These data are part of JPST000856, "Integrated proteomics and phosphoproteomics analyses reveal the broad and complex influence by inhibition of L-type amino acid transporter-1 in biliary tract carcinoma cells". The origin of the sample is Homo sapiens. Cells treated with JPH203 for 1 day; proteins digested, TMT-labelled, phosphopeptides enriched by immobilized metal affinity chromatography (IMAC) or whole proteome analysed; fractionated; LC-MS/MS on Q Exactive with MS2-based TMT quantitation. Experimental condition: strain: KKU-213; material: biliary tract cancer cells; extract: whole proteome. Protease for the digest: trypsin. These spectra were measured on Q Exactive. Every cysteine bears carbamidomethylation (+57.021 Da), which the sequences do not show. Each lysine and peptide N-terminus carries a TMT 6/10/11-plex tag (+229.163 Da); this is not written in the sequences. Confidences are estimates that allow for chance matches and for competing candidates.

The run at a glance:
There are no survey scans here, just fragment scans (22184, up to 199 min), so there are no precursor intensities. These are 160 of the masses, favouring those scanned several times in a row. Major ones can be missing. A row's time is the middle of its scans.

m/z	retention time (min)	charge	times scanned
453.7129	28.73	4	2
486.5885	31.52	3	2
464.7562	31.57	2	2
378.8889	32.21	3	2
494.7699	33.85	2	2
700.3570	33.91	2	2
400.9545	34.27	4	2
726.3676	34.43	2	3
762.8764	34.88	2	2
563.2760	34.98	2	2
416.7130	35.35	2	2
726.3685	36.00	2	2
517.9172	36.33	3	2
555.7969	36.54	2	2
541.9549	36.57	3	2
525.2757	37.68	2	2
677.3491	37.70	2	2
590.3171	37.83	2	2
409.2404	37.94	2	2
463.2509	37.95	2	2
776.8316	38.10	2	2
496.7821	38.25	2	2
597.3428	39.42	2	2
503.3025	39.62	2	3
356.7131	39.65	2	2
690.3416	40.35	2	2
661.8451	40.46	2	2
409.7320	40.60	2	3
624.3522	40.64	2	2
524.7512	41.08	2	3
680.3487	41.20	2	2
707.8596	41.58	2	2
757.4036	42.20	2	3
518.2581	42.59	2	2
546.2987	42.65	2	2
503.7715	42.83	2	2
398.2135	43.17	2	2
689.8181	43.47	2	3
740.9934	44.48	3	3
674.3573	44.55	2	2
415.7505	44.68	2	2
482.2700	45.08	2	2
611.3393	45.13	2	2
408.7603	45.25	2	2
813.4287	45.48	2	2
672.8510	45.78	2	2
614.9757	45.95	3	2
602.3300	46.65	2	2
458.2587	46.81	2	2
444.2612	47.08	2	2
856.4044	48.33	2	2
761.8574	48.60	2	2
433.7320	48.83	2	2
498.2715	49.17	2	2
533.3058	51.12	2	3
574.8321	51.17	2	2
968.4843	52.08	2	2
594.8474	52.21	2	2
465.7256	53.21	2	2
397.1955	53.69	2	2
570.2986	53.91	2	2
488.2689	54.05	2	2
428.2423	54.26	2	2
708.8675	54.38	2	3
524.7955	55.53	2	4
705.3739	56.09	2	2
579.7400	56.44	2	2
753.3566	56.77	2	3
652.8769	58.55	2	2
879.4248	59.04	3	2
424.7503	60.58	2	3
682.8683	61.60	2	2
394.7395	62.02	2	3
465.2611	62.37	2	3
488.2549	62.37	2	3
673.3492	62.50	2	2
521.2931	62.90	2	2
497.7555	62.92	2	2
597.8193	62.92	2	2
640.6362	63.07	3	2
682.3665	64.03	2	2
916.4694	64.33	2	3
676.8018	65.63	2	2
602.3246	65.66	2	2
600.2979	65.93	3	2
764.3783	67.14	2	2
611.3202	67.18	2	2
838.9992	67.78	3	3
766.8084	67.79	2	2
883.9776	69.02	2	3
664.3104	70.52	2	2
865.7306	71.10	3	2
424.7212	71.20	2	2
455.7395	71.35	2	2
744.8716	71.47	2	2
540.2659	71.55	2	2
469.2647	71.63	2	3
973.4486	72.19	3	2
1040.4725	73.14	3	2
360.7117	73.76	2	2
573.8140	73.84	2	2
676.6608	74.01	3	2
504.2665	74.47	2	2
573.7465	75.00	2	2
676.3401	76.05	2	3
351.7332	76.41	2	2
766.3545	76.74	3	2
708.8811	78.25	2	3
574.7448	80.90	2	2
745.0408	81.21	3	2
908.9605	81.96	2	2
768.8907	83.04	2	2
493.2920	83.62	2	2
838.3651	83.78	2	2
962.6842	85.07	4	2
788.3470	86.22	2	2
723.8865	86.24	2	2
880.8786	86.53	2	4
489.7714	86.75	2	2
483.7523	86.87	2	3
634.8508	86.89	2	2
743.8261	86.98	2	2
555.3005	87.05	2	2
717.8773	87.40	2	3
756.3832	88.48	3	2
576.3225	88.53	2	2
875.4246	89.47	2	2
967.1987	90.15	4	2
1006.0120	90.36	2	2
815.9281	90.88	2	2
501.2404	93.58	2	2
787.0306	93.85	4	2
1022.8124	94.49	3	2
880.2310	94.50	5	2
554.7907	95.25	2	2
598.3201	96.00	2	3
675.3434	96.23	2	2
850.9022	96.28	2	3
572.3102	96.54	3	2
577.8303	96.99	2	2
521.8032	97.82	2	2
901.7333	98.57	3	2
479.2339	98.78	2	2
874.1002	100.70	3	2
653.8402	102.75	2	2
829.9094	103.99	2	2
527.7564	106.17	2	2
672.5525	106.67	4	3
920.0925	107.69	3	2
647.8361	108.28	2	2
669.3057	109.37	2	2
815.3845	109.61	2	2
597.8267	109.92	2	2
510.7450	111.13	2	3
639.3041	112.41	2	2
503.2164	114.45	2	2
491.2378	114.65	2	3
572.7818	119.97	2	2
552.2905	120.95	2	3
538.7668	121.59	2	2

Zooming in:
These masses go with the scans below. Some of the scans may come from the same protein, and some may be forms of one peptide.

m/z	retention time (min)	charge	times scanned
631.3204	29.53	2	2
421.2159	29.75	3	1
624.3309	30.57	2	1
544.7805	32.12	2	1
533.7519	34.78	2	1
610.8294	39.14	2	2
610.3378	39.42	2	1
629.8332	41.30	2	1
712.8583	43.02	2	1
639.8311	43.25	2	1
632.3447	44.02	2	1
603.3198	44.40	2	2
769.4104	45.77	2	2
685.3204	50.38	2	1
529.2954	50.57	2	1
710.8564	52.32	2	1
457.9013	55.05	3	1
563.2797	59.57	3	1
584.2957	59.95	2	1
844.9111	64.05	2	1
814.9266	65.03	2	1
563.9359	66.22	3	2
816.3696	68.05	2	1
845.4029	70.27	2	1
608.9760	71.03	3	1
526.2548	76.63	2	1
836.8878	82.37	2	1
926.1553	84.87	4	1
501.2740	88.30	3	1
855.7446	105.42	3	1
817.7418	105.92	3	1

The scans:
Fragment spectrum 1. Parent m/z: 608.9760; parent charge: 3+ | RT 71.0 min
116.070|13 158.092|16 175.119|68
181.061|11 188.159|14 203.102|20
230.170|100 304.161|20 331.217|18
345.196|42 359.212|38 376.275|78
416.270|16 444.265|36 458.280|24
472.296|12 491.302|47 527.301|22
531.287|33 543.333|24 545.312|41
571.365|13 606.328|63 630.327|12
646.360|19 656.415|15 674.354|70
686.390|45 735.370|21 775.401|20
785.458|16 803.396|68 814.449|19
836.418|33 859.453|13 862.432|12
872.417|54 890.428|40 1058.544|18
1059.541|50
Best candidate: DVTEESVTEDDK (very strong)
Protein: Overexpressed in colon carcinoma 1 protein (OCC1, Q8TAD7)
Annotation: 376.275 = y1 +K, 491.302 = y2 +D, 606.328 = y3 +D, 735.370 = y4 +E, 836.418 = y5 +T, 345.196 = b1 +D, 444.265 = b2 +V, 545.312 = b3 +T, 674.354 = b4 +E, 803.396 = b5 +E, 890.428 = b6 +S, 527.301 = b3-H2O, 872.417 = b6-H2O, 416.270 = a2, 646.360 = a4, 775.401 = a5, 862.432 = a6, 230.170 = intact tag
Apparently also in the isolation window: EVLDQVER/2 at m/z 608.84, with 175.119 = y1, 304.161 = y2, 458.280 = b2, 531.287 = y4, 571.365 = b3, 686.390 = b4, 814.449 = b5

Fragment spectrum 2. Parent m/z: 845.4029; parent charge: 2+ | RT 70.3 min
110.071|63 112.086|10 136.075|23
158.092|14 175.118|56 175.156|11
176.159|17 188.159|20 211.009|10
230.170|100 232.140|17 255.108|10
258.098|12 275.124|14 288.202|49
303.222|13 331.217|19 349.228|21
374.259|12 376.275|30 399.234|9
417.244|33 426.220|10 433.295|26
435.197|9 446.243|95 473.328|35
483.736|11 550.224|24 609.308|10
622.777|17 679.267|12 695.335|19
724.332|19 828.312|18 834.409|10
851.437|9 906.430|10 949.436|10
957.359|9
Best candidate: TN(+0.98)YN(+0.98)DRYDEIR (very strong)
Protein: Large ribosomal subunit protein eL8 (RPL7A, P62424)
Annotation: 175.118 = y1 +R, 288.202 = y2 +I, 417.244 = y3 +E, 695.335 = y5 +YD, 851.437 = y6 +R, 426.220 = y6²⁺, 483.736 = y7²⁺ +D, 622.777 = y9²⁺ +YN(+0.98), 331.217 = b1 +T, 446.243 = b2 +N(+0.98), 609.308 = b3 +Y, 724.332 = b4 +N(+0.98), 158.092 = y1-NH3, 399.234 = y3-H2O, 834.409 = y6-NH3, 949.436 = y7-NH3, 303.222 = a1, 435.197 = internal DRY, 550.224 = internal YN(+0.98)DR, 112.086 = R-NH3 immonium, 136.075 = Y immonium, 230.170 = intact tag

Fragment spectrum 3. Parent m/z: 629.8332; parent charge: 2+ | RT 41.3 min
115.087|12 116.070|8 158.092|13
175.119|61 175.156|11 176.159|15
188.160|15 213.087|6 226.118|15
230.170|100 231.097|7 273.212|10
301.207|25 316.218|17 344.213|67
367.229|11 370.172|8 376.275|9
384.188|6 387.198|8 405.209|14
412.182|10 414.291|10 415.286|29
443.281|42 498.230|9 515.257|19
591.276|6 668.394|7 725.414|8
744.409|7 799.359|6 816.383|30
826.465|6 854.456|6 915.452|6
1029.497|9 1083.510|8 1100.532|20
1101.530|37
Best candidate: NVPQGETER (very strong)
Protein: E3 ubiquitin-protein ligase RBBP6 (RBBP6, Q7Z6E9)
Annotation: 175.119 = y1 +R, 405.209 = y3 +TE, 591.276 = y5 +GE, 816.383 = y7 +PQ, 915.452 = y8 +V, 344.213 = b1 +N, 443.281 = b2 +V, 668.394 = b4 +PQ, 725.414 = b5 +G, 854.456 = b6 +E, 158.092 = y1-NH3, 387.198 = y3-H2O, 799.359 = y7-NH3, 316.218 = a1, 415.286 = a2, 826.465 = a6, 213.087 = internal ET-H2O, 226.118 = internal PQ, 231.097 = internal ET, 412.182 = internal PQGE, 230.170 = intact tag

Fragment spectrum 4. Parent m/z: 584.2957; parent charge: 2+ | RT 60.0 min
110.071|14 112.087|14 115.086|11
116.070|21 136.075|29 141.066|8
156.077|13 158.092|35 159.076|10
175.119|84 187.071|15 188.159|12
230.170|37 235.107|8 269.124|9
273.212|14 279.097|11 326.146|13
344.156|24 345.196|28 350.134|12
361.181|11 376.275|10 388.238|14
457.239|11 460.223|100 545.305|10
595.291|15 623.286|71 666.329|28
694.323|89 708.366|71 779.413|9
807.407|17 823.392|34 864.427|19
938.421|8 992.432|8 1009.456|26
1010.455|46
Best candidate: DDYALGER (very strong)
Protein: E3 ubiquitin-protein ligase RNF126 (RNF126, Q9BV68)
Annotation: 175.119 = y1 +R, 361.181 = y3 +GE, 545.305 = y5 +AL, 708.366 = y6 +Y, 823.392 = y7 +D, 345.196 = b1 +D, 460.223 = b2 +D, 623.286 = b3 +Y, 694.323 = b4 +A, 807.407 = b5 +L, 864.427 = b6 +G, 158.092 = y1-NH3, 344.156 = y3-NH3, 457.239 = y4-NH3, 595.291 = a3, 666.329 = a4, 779.413 = a5, 159.076 = internal GE-CO, 187.071 = internal GE, 235.107 = internal YA, 279.097 = internal DY, 350.134 = internal DYA, 112.087 = R-NH3 immonium, 136.075 = Y immonium, 230.170 = intact tag

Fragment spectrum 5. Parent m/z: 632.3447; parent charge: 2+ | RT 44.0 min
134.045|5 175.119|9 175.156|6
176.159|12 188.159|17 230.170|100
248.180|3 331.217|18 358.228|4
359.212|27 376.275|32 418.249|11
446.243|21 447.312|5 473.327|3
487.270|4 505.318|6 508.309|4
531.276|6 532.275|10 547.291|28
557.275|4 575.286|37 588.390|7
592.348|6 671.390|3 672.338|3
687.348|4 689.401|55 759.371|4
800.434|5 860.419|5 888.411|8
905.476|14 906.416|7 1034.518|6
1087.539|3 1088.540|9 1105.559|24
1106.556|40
Best candidate: ESEPSEK (very strong)
Protein: E3 ubiquitin-protein ligase RBBP6 (RBBP6, Q7Z6E9)
Annotation: 376.275 = y1 +K, 505.318 = y2 +E, 592.348 = y3 +S, 689.401 = y4 +P, 905.476 = y6 +SE, 359.212 = b1 +E, 446.243 = b2 +S, 575.286 = b3 +E, 672.338 = b4 +P, 759.371 = b5 +S, 888.411 = b6 +E, 671.390 = y4-H2O, 800.434 = y5-H2O, 557.275 = b3-H2O, 331.217 = a1, 418.249 = a2, 547.291 = a3, 860.419 = a6, 230.170 = intact tag

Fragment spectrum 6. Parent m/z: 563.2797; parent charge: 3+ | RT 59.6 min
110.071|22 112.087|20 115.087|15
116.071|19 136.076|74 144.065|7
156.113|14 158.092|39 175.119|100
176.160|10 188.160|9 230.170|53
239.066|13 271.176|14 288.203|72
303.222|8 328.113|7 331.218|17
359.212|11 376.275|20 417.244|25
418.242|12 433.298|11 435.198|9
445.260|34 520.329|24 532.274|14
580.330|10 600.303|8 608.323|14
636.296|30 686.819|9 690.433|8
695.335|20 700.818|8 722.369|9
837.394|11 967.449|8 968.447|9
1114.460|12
Compared with scan 2, this peptide measures about 1.97 Da lighter. The peaks in common include scan 2's b1, y1, y2, y3 and y5. Shifted by that mass: scan 2's b4 to 722.369.
Best candidate: TNYNDRYDEIR (very strong)
Protein: Large ribosomal subunit protein eL8 (RPL7A, P62424)
Annotation: 175.119 = y1 +R, 288.203 = y2 +I, 417.244 = y3 +E, 532.274 = y4 +D, 695.335 = y5 +Y, 331.218 = b1 +T, 445.260 = b2 +N, 608.323 = b3 +Y, 722.369 = b4 +N, 837.394 = b5 +D, 636.296 = b8²⁺ +RYD, 700.818 = b9²⁺ +E, 158.092 = y1-NH3, 271.176 = y2-NH3, 303.222 = a1, 580.330 = a3, 435.198 = internal DRY, 112.087 = R-NH3 immonium, 136.076 = Y immonium, 230.170 = intact tag

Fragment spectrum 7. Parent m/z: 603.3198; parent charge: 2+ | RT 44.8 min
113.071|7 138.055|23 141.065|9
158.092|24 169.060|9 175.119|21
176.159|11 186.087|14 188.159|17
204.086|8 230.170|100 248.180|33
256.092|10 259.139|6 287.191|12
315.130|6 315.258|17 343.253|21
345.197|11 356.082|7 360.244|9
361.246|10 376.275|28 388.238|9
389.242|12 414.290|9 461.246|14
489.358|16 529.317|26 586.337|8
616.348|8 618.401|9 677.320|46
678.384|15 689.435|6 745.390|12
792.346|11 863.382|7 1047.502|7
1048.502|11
Best candidate: LAN(+0.98)SEANTR (very strong)
Protein: Pleckstrin homology domain-containing family F member 2 (PLEKHF2, Q9H8W4)
Annotation: 175.119 = y1 +R, 461.246 = y4 +ANT, 677.320 = y6 +SE, 792.346 = y7 +N(+0.98), 863.382 = y8 +A, 343.253 = b1 +L, 414.290 = b2 +A, 529.317 = b3 +N(+0.98), 616.348 = b4 +S, 745.390 = b5 +E, 158.092 = y1-NH3, 259.139 = y2-NH3, 315.258 = a1, 315.130 = internal EAN, 230.170 = intact tag

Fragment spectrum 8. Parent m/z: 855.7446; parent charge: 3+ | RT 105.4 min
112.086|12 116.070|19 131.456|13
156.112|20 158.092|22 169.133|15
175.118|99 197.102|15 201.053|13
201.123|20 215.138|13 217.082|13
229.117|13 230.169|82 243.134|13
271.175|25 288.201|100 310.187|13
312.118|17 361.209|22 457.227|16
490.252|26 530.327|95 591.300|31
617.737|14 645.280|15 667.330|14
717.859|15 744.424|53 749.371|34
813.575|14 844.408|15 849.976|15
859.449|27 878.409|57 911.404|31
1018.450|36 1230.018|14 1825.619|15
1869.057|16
Best candidate: METASELGREEEDDVDLELR (very strong)
Protein: Pre-mRNA-splicing factor SYF1 (XAB2, Q9HCS7)
Annotation: 175.118 = y1 +R, 288.201 = y2 +L, 530.327 = y4 +LE, 744.424 = y6 +VD, 859.449 = y7 +D, 844.408 = y14²⁺, 361.209 = b1 +M, 490.252 = b2 +E, 591.300 = b3 +T, 749.371 = b5 +AS, 878.409 = b6 +E, 667.330 = b10²⁺, 911.404 = b14²⁺, 1018.450 = b16²⁺ +VD, 158.092 = y1-NH3, 271.175 = y2-NH3, 201.123 = internal DL-CO, 215.138 = internal EL-CO, 217.082 = internal SE, 229.117 = internal DL, 243.134 = internal EL, 457.227 = internal VDLE, 112.086 = R-NH3 immonium, 230.169 = intact tag

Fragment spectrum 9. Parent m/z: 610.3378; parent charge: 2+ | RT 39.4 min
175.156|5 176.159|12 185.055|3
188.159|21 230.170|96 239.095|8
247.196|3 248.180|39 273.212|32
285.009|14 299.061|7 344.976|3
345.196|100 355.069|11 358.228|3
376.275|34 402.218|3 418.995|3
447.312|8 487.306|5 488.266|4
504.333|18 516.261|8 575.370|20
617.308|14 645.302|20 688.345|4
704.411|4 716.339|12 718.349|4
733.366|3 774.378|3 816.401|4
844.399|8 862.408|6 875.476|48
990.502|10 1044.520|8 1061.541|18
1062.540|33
Best candidate: N(+0.98)GNEAQK (very strong)
Protein: Isovaleryl-CoA dehydrogenase, mitochondrial (IVD, P26440)
Annotation: 376.275 = y1 +K, 504.333 = y2 +Q, 575.370 = y3 +A, 704.411 = y4 +E, 875.476 = y6 +GN, 345.196 = b1 +N(+0.98), 402.218 = b2 +G, 516.261 = b3 +N, 645.302 = b4 +E, 716.339 = b5 +A, 844.399 = b6 +Q, 487.306 = y2-NH3, 488.266 = a3, 617.308 = a4, 688.345 = a5, 816.401 = a6, 230.170 = intact tag

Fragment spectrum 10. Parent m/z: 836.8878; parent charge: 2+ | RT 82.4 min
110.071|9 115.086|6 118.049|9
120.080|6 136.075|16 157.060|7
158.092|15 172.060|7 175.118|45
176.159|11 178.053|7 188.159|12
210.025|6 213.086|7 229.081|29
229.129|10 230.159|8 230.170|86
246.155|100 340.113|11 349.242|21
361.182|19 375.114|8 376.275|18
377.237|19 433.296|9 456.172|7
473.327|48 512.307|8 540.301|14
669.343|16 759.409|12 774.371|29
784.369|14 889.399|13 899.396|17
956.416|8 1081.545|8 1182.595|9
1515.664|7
Best candidate: FYEDN(+0.98)GQLDDAR (very strong)
Protein: Pre-mRNA-splicing factor SYF1 (XAB2, Q9HCS7)
Annotation: 175.118 = y1 +R, 246.155 = y2 +A, 361.182 = y3 +D, 774.371 = y7, 889.399 = y8 +N(+0.98), 377.237 = b1 +F, 540.301 = b2 +Y, 669.343 = b3 +E, 784.369 = b4 +D, 899.396 = b5 +N(+0.98), 956.416 = b6 +G, 158.092 = y1-NH3, 229.129 = y2-NH3, 349.242 = a1, 512.307 = a2, 120.080 = F immonium, 136.075 = Y immonium, 230.170 = intact tag

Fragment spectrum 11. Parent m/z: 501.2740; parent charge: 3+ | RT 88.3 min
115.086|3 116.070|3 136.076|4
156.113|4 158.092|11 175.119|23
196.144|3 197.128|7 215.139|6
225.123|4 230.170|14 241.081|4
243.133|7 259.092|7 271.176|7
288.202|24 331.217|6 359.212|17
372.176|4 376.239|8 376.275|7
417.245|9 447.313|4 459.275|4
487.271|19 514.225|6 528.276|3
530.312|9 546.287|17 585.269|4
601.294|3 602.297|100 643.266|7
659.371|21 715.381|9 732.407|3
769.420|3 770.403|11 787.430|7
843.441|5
Best candidate: EQDLQLEELR (very strong)
Protein: General vesicular transport factor p115 (USO1, O60763)
Annotation: 175.119 = y1 +R, 288.202 = y2 +L, 417.245 = y3 +E, 546.287 = y4 +E, 659.371 = y5 +L, 787.430 = y6 +Q, 359.212 = b1 +E, 487.271 = b2 +Q, 602.297 = b3 +D, 715.381 = b4 +L, 843.441 = b5 +Q, 158.092 = y1-NH3, 271.176 = y2-NH3, 528.276 = y4-H2O, 769.420 = y6-H2O, 770.403 = y6-NH3, 585.269 = b3-NH3, 331.217 = a1, 459.275 = a2, 215.139 = internal LE-CO, 225.123 = internal LE-H2O, 241.081 = internal EE-H2O, 243.133 = internal LE, 259.092 = internal EE, 372.176 = internal LEE, 230.170 = intact tag

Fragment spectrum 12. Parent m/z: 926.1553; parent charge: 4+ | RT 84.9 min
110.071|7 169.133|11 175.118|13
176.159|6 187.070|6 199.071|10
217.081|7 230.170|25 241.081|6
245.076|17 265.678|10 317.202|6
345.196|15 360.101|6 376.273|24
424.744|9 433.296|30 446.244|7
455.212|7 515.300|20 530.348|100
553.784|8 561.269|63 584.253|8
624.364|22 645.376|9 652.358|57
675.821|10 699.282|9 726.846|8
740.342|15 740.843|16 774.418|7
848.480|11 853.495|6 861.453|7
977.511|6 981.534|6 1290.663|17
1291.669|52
Best candidate: DLGHPVEEEDELESGDQEDEDDESEDPGK (very strong)
Protein: General vesicular transport factor p115 (USO1, O60763)
Annotation: 376.273 = y1 +K, 433.296 = y2 +G, 530.348 = y3 +P, 265.678 = y3²⁺, 645.376 = y4 +D, 774.418 = y5 +E, 861.453 = y6 +S, 345.196 = b1 +D, 515.300 = b3 +LG, 652.358 = b4 +H, 848.480 = b6 +PV, 424.744 = b6²⁺, 553.784 = b8²⁺ +EE, 675.821 = b10²⁺ +ED, 740.342 = b11²⁺ +E, 317.202 = a1, 624.364 = a4, 199.071 = internal ES-H2O, 217.081 = internal ES, 245.076 = internal ED, 360.101 = internal DED, 455.212 = internal PVEE, 584.253 = internal PVEEE, 699.282 = internal PVEEED, 110.071 = H immonium, 230.170 = intact tag, 740.843 = b11²⁺ iso1

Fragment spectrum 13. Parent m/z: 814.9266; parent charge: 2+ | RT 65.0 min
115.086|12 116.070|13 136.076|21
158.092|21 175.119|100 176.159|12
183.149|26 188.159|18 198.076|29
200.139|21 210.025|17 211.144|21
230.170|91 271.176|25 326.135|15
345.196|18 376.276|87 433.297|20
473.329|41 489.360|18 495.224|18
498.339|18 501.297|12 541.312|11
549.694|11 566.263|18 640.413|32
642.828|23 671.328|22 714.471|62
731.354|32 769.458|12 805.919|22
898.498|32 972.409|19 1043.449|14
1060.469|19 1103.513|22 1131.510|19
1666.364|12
Best candidate: DRDDEEAAPLLR (very strong)
Protein: H(+)/Cl(-) exchange transporter 7 (CLCN7, P51798)
Annotation: 175.119 = y1 +R, 498.339 = y4 +PLL, 640.413 = y6 +AA, 769.458 = y7 +E, 898.498 = y8 +E, 642.828 = y11²⁺ +RDD, 345.196 = b1 +D, 501.297 = b2 +R, 731.354 = b4 +DD, 495.224 = b6²⁺ +EE, 1060.469 = b7 +A, 1131.510 = b8 +A, 566.263 = b8²⁺, 671.328 = b10²⁺ +PL, 158.092 = y1-NH3, 271.176 = y2-NH3, 972.409 = b6-NH3, 1043.449 = b7-NH3, 1103.513 = a8, 805.919 = parent-H2O²⁺, 183.149 = internal PL-CO, 211.144 = internal PL, 230.170 = intact tag

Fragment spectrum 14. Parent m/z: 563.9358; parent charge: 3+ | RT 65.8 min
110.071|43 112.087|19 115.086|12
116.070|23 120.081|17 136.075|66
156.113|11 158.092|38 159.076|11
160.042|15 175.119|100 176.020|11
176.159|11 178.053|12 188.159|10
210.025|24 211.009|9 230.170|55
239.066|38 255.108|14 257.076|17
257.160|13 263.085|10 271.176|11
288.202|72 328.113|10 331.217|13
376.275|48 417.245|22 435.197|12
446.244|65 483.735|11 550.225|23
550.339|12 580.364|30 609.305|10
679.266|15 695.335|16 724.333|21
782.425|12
Same neutral mass as scan 2, at another charge, but 4 min earlier. The peaks in common include that scan's b2, b3, b4, y1, y2, y3, y5 and y7²⁺.
Best candidate: TN(+0.98)YN(+0.98)DRYDEIR (very strong)
Protein: Large ribosomal subunit protein eL8 (RPL7A, P62424)
Annotation: 175.119 = y1 +R, 288.202 = y2 +I, 417.245 = y3 +E, 695.335 = y5 +YD, 483.735 = y7²⁺ +DR, 331.217 = b1 +T, 446.244 = b2 +N(+0.98), 609.305 = b3 +Y, 724.333 = b4 +N(+0.98), 158.092 = y1-NH3, 271.176 = y2-NH3, 435.197 = internal DRY, 550.225 = internal YN(+0.98)DR, 112.087 = R-NH3 immonium, 136.075 = Y immonium, 230.170 = intact tag

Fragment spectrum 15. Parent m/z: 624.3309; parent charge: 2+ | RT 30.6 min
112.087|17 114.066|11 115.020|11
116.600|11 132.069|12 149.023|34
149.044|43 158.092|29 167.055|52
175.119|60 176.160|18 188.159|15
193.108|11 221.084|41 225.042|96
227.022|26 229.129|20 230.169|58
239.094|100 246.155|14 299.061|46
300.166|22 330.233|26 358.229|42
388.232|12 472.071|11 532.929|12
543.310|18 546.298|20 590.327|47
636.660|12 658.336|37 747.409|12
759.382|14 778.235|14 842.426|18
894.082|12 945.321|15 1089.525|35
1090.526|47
Best candidate: QQGDTTAAAR (very strong)
Protein: Coiled-coil and C2 domain-containing protein 1A (CC2D1A, Q6P1N0)
Annotation: 175.119 = y1 +R, 246.155 = y2 +A, 388.232 = y4 +AA, 590.327 = y6 +TT, 358.229 = b1 +Q, 543.310 = b3 +QG, 658.336 = b4 +D, 759.382 = b5 +T, 158.092 = y1-NH3, 229.129 = y2-NH3, 300.166 = y3-NH3, 842.426 = b6-H2O, 330.233 = a1, 112.087 = R-NH3 immonium, 230.169 = intact tag

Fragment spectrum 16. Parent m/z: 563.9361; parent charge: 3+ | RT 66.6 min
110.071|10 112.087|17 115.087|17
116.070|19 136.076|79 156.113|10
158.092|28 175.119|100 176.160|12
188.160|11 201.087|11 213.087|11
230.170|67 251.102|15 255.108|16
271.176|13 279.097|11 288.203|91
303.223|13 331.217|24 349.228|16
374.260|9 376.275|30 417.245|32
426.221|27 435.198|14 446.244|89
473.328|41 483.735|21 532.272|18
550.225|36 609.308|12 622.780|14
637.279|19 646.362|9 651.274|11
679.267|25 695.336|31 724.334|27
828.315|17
Same precursor as scan 14. Shared peaks include scan 14's b2, b3, b4, y1, y2, y3, y5 and y7²⁺.
Best candidate: TN(+0.98)YN(+0.98)DRYDEIR (very strong)
Protein: Large ribosomal subunit protein eL8 (RPL7A, P62424)
Annotation: 175.119 = y1 +R, 288.203 = y2 +I, 417.245 = y3 +E, 532.272 = y4 +D, 695.336 = y5 +Y, 426.221 = y6²⁺ +R, 483.735 = y7²⁺ +D, 622.780 = y9²⁺ +YN(+0.98), 331.217 = b1 +T, 446.244 = b2 +N(+0.98), 609.308 = b3 +Y, 724.334 = b4 +N(+0.98), 637.279 = b8²⁺, 158.092 = y1-NH3, 271.176 = y2-NH3, 303.223 = a1, 251.102 = internal N(+0.98)Y-CO, 279.097 = internal N(+0.98)Y, 435.198 = internal DRY, 550.225 = internal YN(+0.98)DR, 112.087 = R-NH3 immonium, 136.076 = Y immonium, 230.170 = intact tag

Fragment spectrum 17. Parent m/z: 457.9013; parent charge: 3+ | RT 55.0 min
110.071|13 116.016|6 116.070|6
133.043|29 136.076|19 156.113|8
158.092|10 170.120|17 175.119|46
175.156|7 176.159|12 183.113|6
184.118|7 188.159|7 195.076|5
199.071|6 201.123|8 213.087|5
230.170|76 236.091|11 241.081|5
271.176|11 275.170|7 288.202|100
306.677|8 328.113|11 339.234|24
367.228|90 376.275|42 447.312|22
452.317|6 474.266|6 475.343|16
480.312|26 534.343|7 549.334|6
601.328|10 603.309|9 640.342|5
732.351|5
Best candidate: HLCEEADIR (very strong)
Protein: Neurofibromin (NF1, P21359)
Annotation: 175.119 = y1 +R, 288.202 = y2 +I, 474.266 = y4 +AD, 603.309 = y5 +E, 732.351 = y6 +E, 367.228 = b1 +H, 184.118 = b1²⁺, 480.312 = b2 +L, 640.342 = b3 +C, 158.092 = y1-NH3, 271.176 = y2-NH3, 339.234 = a1, 452.317 = a2, 110.071 = H immonium, 133.043 = C(cam) immonium, 230.170 = intact tag

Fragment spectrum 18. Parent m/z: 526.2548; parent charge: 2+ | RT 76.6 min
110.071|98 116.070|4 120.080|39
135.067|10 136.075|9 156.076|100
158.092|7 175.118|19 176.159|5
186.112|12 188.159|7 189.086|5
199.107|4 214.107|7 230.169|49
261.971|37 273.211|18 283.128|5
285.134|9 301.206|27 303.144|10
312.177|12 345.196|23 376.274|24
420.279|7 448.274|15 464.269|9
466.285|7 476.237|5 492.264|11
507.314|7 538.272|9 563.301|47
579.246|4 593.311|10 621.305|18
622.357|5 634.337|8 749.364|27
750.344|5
Best candidate: AFN(+0.98)ADFH (very strong)
Protein: Isovaleryl-CoA dehydrogenase, mitochondrial (IVD, P26440)
Annotation: 156.076 = y1 +H, 303.144 = y2 +F, 301.206 = b1 +A, 448.274 = b2 +F, 563.301 = b3 +N(+0.98), 634.337 = b4 +A, 749.364 = b5 +D, 285.134 = y2-H2O, 273.211 = a1, 420.279 = a2, 110.071 = H immonium, 120.080 = F immonium, 230.169 = intact tag

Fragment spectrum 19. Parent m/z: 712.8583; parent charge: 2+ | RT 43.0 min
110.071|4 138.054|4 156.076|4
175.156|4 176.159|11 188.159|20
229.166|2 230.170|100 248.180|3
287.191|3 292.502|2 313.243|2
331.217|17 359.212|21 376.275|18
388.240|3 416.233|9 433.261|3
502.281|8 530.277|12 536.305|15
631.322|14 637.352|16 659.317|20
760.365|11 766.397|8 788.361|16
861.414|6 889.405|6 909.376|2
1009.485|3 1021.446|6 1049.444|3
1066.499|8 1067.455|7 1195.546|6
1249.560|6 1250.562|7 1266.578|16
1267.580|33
Best candidate: EGNEETCK (very strong)
Protein: Epidermal retinol dehydrogenase 2 (SDR16C5, Q8N3Y7)
Annotation: 376.275 = y1 +K, 536.305 = y2 +C, 637.352 = y3 +T, 766.397 = y4 +E, 1009.485 = y6 +NE, 1066.499 = y7 +G, 359.212 = b1 +E, 416.233 = b2 +G, 530.277 = b3 +N, 659.317 = b4 +E, 788.361 = b5 +E, 889.405 = b6 +T, 1049.444 = b7 +C, 331.217 = a1, 388.240 = a2, 502.281 = a3, 631.322 = a4, 760.365 = a5, 861.414 = a6, 1021.446 = a7, 230.170 = intact tag

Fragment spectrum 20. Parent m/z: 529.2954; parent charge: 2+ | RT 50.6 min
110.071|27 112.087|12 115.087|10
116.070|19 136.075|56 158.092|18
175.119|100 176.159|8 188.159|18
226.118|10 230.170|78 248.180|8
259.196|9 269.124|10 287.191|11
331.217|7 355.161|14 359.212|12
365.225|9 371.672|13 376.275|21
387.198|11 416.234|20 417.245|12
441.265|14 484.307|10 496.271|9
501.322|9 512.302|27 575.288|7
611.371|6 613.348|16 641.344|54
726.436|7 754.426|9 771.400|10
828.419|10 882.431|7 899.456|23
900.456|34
Best candidate: GPGAELER (very strong)
Protein: BLOC-2 complex member HPS6 (HPS6, Q86YV9)
Annotation: 175.119 = y1 +R, 417.245 = y3 +LE, 771.400 = y7, 287.191 = b1 +G, 441.265 = b3 +PG, 512.302 = b4 +A, 641.344 = b5 +E, 754.426 = b6 +L, 158.092 = y1-NH3, 259.196 = a1, 484.307 = a4, 613.348 = a5, 726.436 = a6, 226.118 = internal PGA, 355.161 = internal PGAE, 112.087 = R-NH3 immonium, 230.170 = intact tag

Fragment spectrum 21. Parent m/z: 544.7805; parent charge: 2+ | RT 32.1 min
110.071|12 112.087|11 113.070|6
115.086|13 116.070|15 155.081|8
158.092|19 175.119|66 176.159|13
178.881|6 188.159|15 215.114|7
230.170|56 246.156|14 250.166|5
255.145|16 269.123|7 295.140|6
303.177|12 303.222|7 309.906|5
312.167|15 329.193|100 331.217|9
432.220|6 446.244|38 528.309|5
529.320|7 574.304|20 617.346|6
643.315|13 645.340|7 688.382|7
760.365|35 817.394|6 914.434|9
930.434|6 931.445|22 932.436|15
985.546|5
Best candidate: TDQADGPR (very strong)
Protein: Inner centromere protein (INCENP, Q9NQS7)
Annotation: 175.119 = y1 +R, 329.193 = y3 +GP, 643.315 = y6 +QAD, 331.217 = b1 +T, 446.244 = b2 +D, 574.304 = b3 +Q, 645.340 = b4 +A, 760.365 = b5 +D, 817.394 = b6 +G, 914.434 = b7 +P, 158.092 = y1-NH3, 255.145 = y2-NH3, 312.167 = y3-NH3, 303.222 = a1, 617.346 = a4, 155.081 = internal GP, 112.087 = R-NH3 immonium, 230.170 = intact tag

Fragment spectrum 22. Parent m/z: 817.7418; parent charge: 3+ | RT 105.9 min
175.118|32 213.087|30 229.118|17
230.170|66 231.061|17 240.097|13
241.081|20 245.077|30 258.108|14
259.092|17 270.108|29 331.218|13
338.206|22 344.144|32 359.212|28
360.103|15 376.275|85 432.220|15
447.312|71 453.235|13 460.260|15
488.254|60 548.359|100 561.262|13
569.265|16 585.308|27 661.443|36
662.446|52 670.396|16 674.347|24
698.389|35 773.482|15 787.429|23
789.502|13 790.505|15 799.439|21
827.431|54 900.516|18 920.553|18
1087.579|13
Best candidate: EEPLEPDGGPDGELLLEQER (very strong)
Protein: Ras association domain-containing protein 10 (RASSF10, A6NK89)
Annotation: 175.118 = y1 +R, 432.220 = y3 +QE, 561.262 = y4 +E, 674.347 = y5 +L, 787.429 = y6 +L, 900.516 = y7 +L, 359.212 = b1 +E, 488.254 = b2 +E, 585.308 = b3 +P, 698.389 = b4 +L, 827.431 = b5 +E, 331.218 = a1, 460.260 = a2, 670.396 = a4, 799.439 = a5, 270.108 = internal PDG, 230.170 = intact tag

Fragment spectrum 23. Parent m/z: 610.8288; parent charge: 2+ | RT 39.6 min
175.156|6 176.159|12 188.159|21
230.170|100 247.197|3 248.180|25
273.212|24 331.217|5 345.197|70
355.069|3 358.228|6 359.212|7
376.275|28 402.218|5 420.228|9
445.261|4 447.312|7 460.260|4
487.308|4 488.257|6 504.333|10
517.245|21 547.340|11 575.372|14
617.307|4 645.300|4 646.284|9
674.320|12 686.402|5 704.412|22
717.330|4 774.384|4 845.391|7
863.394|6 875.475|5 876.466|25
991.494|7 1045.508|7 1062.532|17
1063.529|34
Against scan 9, this peptide measures about 0.98 Da heavier. Recurring here: scan 9's b1, b2, y1, y2, y3 and y4. Moved by the same mass: scan 9's b3 to 517.245, b4 to 646.284, b5 to 717.330, y6 to 876.466.
Best candidate: N(+0.98)GN(+0.98)EAQK (very strong)
Protein: Isovaleryl-CoA dehydrogenase, mitochondrial (IVD, P26440)
Annotation: 376.275 = y1 +K, 504.333 = y2 +Q, 575.372 = y3 +A, 704.412 = y4 +E, 876.466 = y6 +GN(+0.98), 345.197 = b1 +N(+0.98), 402.218 = b2 +G, 517.245 = b3 +N(+0.98), 646.284 = b4 +E, 717.330 = b5 +A, 487.308 = y2-NH3, 686.402 = y4-H2O, 230.170 = intact tag

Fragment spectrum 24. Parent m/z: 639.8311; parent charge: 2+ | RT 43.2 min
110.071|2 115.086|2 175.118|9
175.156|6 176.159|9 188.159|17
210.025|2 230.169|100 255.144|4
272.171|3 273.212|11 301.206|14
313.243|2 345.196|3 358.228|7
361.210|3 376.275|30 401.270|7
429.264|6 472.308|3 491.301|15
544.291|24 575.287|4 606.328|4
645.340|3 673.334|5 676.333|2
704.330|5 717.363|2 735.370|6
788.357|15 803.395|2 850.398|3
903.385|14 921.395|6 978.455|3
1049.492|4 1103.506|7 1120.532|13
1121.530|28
Best candidate: AGADEDDK (very strong)
Protein: Bromodomain-containing protein 2 (BRD2, P25440)
Annotation: 376.275 = y1 +K, 491.301 = y2 +D, 606.328 = y3 +D, 735.370 = y4 +E, 850.398 = y5 +D, 978.455 = y7 +GA, 301.206 = b1 +A, 358.228 = b2 +G, 429.264 = b3 +A, 544.291 = b4 +D, 673.334 = b5 +E, 788.357 = b6 +D, 903.385 = b7 +D, 717.363 = y4-H2O, 273.212 = a1, 401.270 = a3, 645.340 = a5, 230.169 = intact tag

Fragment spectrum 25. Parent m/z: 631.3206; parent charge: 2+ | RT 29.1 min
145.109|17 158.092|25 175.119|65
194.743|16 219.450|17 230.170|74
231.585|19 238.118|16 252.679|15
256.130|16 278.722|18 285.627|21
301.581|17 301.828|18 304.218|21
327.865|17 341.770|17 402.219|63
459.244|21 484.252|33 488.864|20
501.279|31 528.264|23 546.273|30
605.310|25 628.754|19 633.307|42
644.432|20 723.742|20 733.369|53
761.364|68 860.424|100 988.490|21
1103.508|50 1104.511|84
Best candidate: GN(+0.98)GSSQPGTAR (very strong)
Protein: Ras-related protein Rab-21 (RAB21, Q9UL25)
Annotation: 175.119 = y1 +R, 501.279 = y5, 860.424 = y9, 402.219 = b2 +GN(+0.98), 459.244 = b3 +G, 546.273 = b4 +S, 633.307 = b5 +S, 761.364 = b6 +Q, 158.092 = y1-NH3, 484.252 = y5-NH3, 528.264 = b4-H2O, 605.310 = a5, 733.369 = a6, 238.118 = internal PGT-H2O, 256.130 = internal PGT, 230.170 = intact tag

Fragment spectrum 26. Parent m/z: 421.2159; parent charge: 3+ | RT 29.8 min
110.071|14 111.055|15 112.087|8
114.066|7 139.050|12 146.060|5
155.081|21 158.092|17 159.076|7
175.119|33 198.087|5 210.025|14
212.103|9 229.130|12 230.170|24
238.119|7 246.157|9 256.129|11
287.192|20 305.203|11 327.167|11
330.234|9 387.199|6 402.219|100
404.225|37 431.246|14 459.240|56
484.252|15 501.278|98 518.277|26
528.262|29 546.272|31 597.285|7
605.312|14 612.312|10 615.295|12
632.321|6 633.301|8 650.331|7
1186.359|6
The same neutral mass as scan 25, at another charge. Recurring here: scan 25's b2, b3, b4, b5, y1 and y5.
Best candidate: GN(+0.98)GSSQPGTAR (very strong)
Protein: Ras-related protein Rab-21 (RAB21, Q9UL25)
Annotation: 175.119 = y1 +R, 246.157 = y2 +A, 404.225 = y4 +GT, 501.278 = y5 +P, 287.192 = b1 +G, 402.219 = b2 +N(+0.98), 459.240 = b3 +G, 546.272 = b4 +S, 633.301 = b5 +S, 158.092 = y1-NH3, 229.130 = y2-NH3, 387.199 = y4-NH3, 484.252 = y5-NH3, 612.312 = y6-NH3, 528.262 = b4-H2O, 615.295 = b5-H2O, 431.246 = a3, 518.277 = a4, 605.312 = a5, 155.081 = internal PG, 159.076 = internal GT, 238.119 = internal PGT-H2O, 256.129 = internal PGT, 327.167 = internal PGTA, 112.087 = R-NH3 immonium, 230.170 = intact tag

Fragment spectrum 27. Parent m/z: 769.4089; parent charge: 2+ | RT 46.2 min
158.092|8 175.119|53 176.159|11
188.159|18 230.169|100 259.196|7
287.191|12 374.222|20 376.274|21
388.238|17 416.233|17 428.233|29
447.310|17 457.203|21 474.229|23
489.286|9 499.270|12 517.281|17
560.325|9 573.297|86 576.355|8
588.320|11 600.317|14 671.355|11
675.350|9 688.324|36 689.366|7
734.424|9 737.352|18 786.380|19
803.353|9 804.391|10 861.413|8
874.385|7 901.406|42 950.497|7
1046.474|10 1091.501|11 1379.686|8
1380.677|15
Best candidate: GETASEGTEAK (very strong)
Protein: WD repeat and HMG-box DNA-binding protein 1 (WDHD1, O75717)
Annotation: 376.274 = y1 +K, 447.310 = y2 +A, 576.355 = y3 +E, 734.424 = y5 +GT, 950.497 = y7 +SE, 287.191 = b1 +G, 416.233 = b2 +E, 517.281 = b3 +T, 588.320 = b4 +A, 675.350 = b5 +S, 804.391 = b6 +E, 861.413 = b7 +G, 1091.501 = b9 +TE, 499.270 = b3-H2O, 786.380 = b6-H2O, 259.196 = a1, 388.238 = a2, 489.286 = a3, 560.325 = a4, 230.169 = intact tag

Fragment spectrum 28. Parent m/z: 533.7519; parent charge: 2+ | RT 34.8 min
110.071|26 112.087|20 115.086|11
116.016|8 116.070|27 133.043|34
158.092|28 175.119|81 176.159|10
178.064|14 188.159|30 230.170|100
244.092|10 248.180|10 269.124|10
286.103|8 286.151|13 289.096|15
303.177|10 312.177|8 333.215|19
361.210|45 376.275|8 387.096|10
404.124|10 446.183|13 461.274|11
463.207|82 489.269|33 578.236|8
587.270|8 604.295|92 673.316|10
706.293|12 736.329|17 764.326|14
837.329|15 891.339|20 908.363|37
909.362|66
Best candidate: MAGN(+0.98)CGAR (very strong)
Protein: Interleukin-1 receptor-associated kinase 3 (IRAK3, Q9Y616)
Annotation: 175.119 = y1 +R, 303.177 = y3 +GA, 463.207 = y4 +C, 578.236 = y5 +N(+0.98), 706.293 = y7 +AG, 361.210 = b1 +M, 489.269 = b3 +AG, 604.295 = b4 +N(+0.98), 764.326 = b5 +C, 158.092 = y1-NH3, 286.151 = y3-NH3, 446.183 = y4-NH3, 587.270 = b4-NH3, 333.215 = a1, 461.274 = a3, 736.329 = a5, 244.092 = internal AGN(+0.98), 289.096 = internal CGA, 404.124 = internal AGN(+0.98)C, 112.087 = R-NH3 immonium, 133.043 = C(cam) immonium, 230.170 = intact tag

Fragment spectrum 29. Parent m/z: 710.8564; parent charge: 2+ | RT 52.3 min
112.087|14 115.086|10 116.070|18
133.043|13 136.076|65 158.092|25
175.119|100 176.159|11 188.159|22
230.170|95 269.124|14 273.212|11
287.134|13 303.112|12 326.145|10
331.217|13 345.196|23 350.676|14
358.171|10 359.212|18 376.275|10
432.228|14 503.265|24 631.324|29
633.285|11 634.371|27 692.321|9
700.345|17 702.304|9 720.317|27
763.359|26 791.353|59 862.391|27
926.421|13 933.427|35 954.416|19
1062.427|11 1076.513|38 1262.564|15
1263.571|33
Best candidate: DSAQCAAIAER (very strong)
Protein: NudC domain-containing protein 1 (NUDCD1, Q96RS6)
Annotation: 175.119 = y1 +R, 1076.513 = y10, 345.196 = b1 +D, 432.228 = b2 +S, 503.265 = b3 +A, 631.324 = b4 +Q, 791.353 = b5 +C, 862.391 = b6 +A, 933.427 = b7 +A, 158.092 = y1-NH3, 287.134 = y2-NH3, 358.171 = y3-NH3, 763.359 = a5, 303.112 = internal CAA, 112.087 = R-NH3 immonium, 133.043 = C(cam) immonium, 230.170 = intact tag
Apparently also in the isolation window: ENCSAYYER/2 at m/z 710.82, with 633.285 = b3, 720.317 = b4, 954.416 = b6, 1062.427 = y8

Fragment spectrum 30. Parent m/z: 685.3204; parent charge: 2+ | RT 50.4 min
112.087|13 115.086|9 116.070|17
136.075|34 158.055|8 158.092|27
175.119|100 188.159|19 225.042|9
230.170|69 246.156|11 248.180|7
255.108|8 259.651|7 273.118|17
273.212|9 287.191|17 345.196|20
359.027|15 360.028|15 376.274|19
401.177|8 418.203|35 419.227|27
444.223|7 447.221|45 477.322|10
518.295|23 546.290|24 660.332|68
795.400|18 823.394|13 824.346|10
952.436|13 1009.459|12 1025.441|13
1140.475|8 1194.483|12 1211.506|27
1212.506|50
Best candidate: GCVNYEGADR (very strong)
Protein: Interferon regulatory factor 2-binding protein 2 (IRF2BP2, Q7Z5L9) (or a close relative)
Annotation: 175.119 = y1 +R, 418.203 = y4 +GAD, 824.346 = y7 +NYE, 287.191 = b1 +G, 447.221 = b2 +C, 546.290 = b3 +V, 660.332 = b4 +N, 823.394 = b5 +Y, 952.436 = b6 +E, 1009.459 = b7 +G, 158.092 = y1-NH3, 273.118 = y2-NH3, 401.177 = y4-NH3, 419.227 = a2, 518.295 = a3, 795.400 = a5, 112.087 = R-NH3 immonium, 136.075 = Y immonium, 230.170 = intact tag

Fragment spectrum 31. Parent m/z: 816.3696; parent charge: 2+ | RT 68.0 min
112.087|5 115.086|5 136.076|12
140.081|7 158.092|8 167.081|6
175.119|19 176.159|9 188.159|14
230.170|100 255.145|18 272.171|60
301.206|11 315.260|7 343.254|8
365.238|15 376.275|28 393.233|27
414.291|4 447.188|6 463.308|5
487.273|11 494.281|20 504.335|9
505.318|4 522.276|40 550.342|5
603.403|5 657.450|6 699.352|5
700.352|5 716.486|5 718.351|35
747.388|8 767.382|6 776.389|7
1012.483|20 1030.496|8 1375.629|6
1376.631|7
Best candidate: YEPQS(+79.97)PGYEPR (very strong)
Protein: Zinc finger protein 768 (ZNF768, Q9H5H4)
Annotation: 175.119 = y1 +R, 272.171 = y2 +P, 718.351 = y6, 393.233 = b1 +Y, 522.276 = b2 +E, 747.388 = b4 +PQ, 158.092 = y1-NH3, 255.145 = y2-NH3, 1012.483 = y9-H3PO4, 365.238 = a1, 494.281 = a2, 767.382 = parent-H3PO4²⁺, 447.188 = internal PGYE, 112.087 = R-NH3 immonium, 136.076 = Y immonium, 230.170 = intact tag

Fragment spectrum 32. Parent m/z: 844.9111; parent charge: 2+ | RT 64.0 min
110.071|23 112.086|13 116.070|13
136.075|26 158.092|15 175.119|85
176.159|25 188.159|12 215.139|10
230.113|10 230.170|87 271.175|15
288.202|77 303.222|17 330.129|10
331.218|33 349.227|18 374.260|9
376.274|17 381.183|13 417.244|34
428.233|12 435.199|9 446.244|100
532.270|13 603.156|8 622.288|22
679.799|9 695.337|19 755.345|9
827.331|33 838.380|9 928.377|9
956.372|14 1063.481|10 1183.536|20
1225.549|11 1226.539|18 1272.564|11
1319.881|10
Against scan 14, the neutral mass is about 0.98 Da lighter. The peaks in common include that scan's b1, b2, y1, y2, y3 and y5.
Best candidate: TN(+0.98)YNDRYDEIR (very strong)
Protein: Large ribosomal subunit protein eL8 (RPL7A, P62424)
Annotation: 175.119 = y1 +R, 288.202 = y2 +I, 417.244 = y3 +E, 532.270 = y4 +D, 695.337 = y5 +Y, 622.288 = y9²⁺, 679.799 = y10²⁺ +N(+0.98), 331.218 = b1 +T, 446.244 = b2 +N(+0.98), 838.380 = b5 +YND, 1272.564 = b8 +RYD, 158.092 = y1-NH3, 271.175 = y2-NH3, 1063.481 = y8-NH3, 1225.549 = y9-H2O, 1226.539 = y9-NH3, 428.233 = b2-H2O, 303.222 = a1, 435.199 = internal DRY, 112.086 = R-NH3 immonium, 136.075 = Y immonium, 230.170 = intact tag

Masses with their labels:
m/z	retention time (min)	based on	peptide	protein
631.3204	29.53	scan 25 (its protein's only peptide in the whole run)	GN(+0.98)GSSQPGTAR	RAB21 (rests on one peptide)
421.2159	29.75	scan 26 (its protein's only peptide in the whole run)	GN(+0.98)GSSQPGTAR	RAB21 (rests on one peptide)
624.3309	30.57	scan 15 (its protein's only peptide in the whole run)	QQGDTTAAAR	CC2D1A (rests on one peptide)
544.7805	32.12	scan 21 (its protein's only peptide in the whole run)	TDQADGPR	INCENP (rests on one peptide)
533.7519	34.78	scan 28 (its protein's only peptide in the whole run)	MAGN(+0.98)CGAR	IRAK3 (rests on one peptide)
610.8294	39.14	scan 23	N(+0.98)GN(+0.98)EAQK	IVD
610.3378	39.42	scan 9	N(+0.98)GNEAQK	IVD
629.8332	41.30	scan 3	NVPQGETER	RBBP6
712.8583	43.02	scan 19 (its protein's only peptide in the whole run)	EGNEETCK	SDR16C5 (rests on one peptide)
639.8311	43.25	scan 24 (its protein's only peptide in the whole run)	AGADEDDK	BRD2 (rests on one peptide)
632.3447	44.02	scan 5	ESEPSEK	RBBP6
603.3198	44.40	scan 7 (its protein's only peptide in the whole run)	LAN(+0.98)SEANTR	PLEKHF2 (rests on one peptide)
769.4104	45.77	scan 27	GETASEGTEAK	WDHD1
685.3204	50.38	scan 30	GCVNYEGADR	IRF2BP2 (or a close relative)
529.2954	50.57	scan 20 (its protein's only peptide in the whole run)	GPGAELER	HPS6 (rests on one peptide)
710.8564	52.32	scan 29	DSAQCAAIAER	NUDCD1
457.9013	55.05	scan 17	HLCEEADIR	NF1
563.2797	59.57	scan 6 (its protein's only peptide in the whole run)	TNYNDRYDEIR	RPL7A (rests on one peptide)
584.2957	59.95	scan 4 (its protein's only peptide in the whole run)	DDYALGER	RNF126 (rests on one peptide)
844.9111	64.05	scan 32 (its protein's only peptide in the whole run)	TN(+0.98)YNDRYDEIR	RPL7A (rests on one peptide)
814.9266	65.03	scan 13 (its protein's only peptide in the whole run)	DRDDEEAAPLLR	CLCN7 (rests on one peptide)
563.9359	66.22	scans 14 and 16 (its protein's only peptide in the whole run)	TN(+0.98)YN(+0.98)DRYDEIR	RPL7A (rests on one peptide)
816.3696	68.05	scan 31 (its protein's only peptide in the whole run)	YEPQS(+79.97)PGYEPR	ZNF768 (rests on one peptide)
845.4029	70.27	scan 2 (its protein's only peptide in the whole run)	TN(+0.98)YN(+0.98)DRYDEIR	RPL7A (rests on one peptide)
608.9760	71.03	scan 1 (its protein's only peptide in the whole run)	DVTEESVTEDDK	OCC1 (rests on one peptide)
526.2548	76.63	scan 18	AFN(+0.98)ADFH	IVD
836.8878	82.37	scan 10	FYEDN(+0.98)GQLDDAR	XAB2
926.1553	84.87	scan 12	DLGHPVEEEDELESGDQEDEDDESEDPGK	USO1
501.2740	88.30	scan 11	EQDLQLEELR	USO1
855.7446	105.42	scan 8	METASELGREEEDDVDLELR	XAB2
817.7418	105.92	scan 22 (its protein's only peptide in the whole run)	EEPLEPDGGPDGELLLEQER	RASSF10 (rests on one peptide)

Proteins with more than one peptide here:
- Scans 3 and 5: 2 peptides of E3 ubiquitin-protein ligase RBBP6 (RBBP6, Q7Z6E9). These scans cover residues 785-793 and 1366-1372 of its 1792 residues.
- Scans 8 and 10: 2 peptides of Pre-mRNA-splicing factor SYF1 (XAB2, Q9HCS7). These scans cover residues 311-330 and 404-415 of its 855 residues.
- Scans 9, 18 and 23: 2 peptides of Isovaleryl-CoA dehydrogenase, mitochondrial (IVD, P26440). These scans cover residues 143-149 and 420-426 of its 426 residues.
- Scans 11 and 12: 2 peptides of General vesicular transport factor p115 (USO1, O60763). These scans cover residues 661-670 and 929-957 of its 962 residues.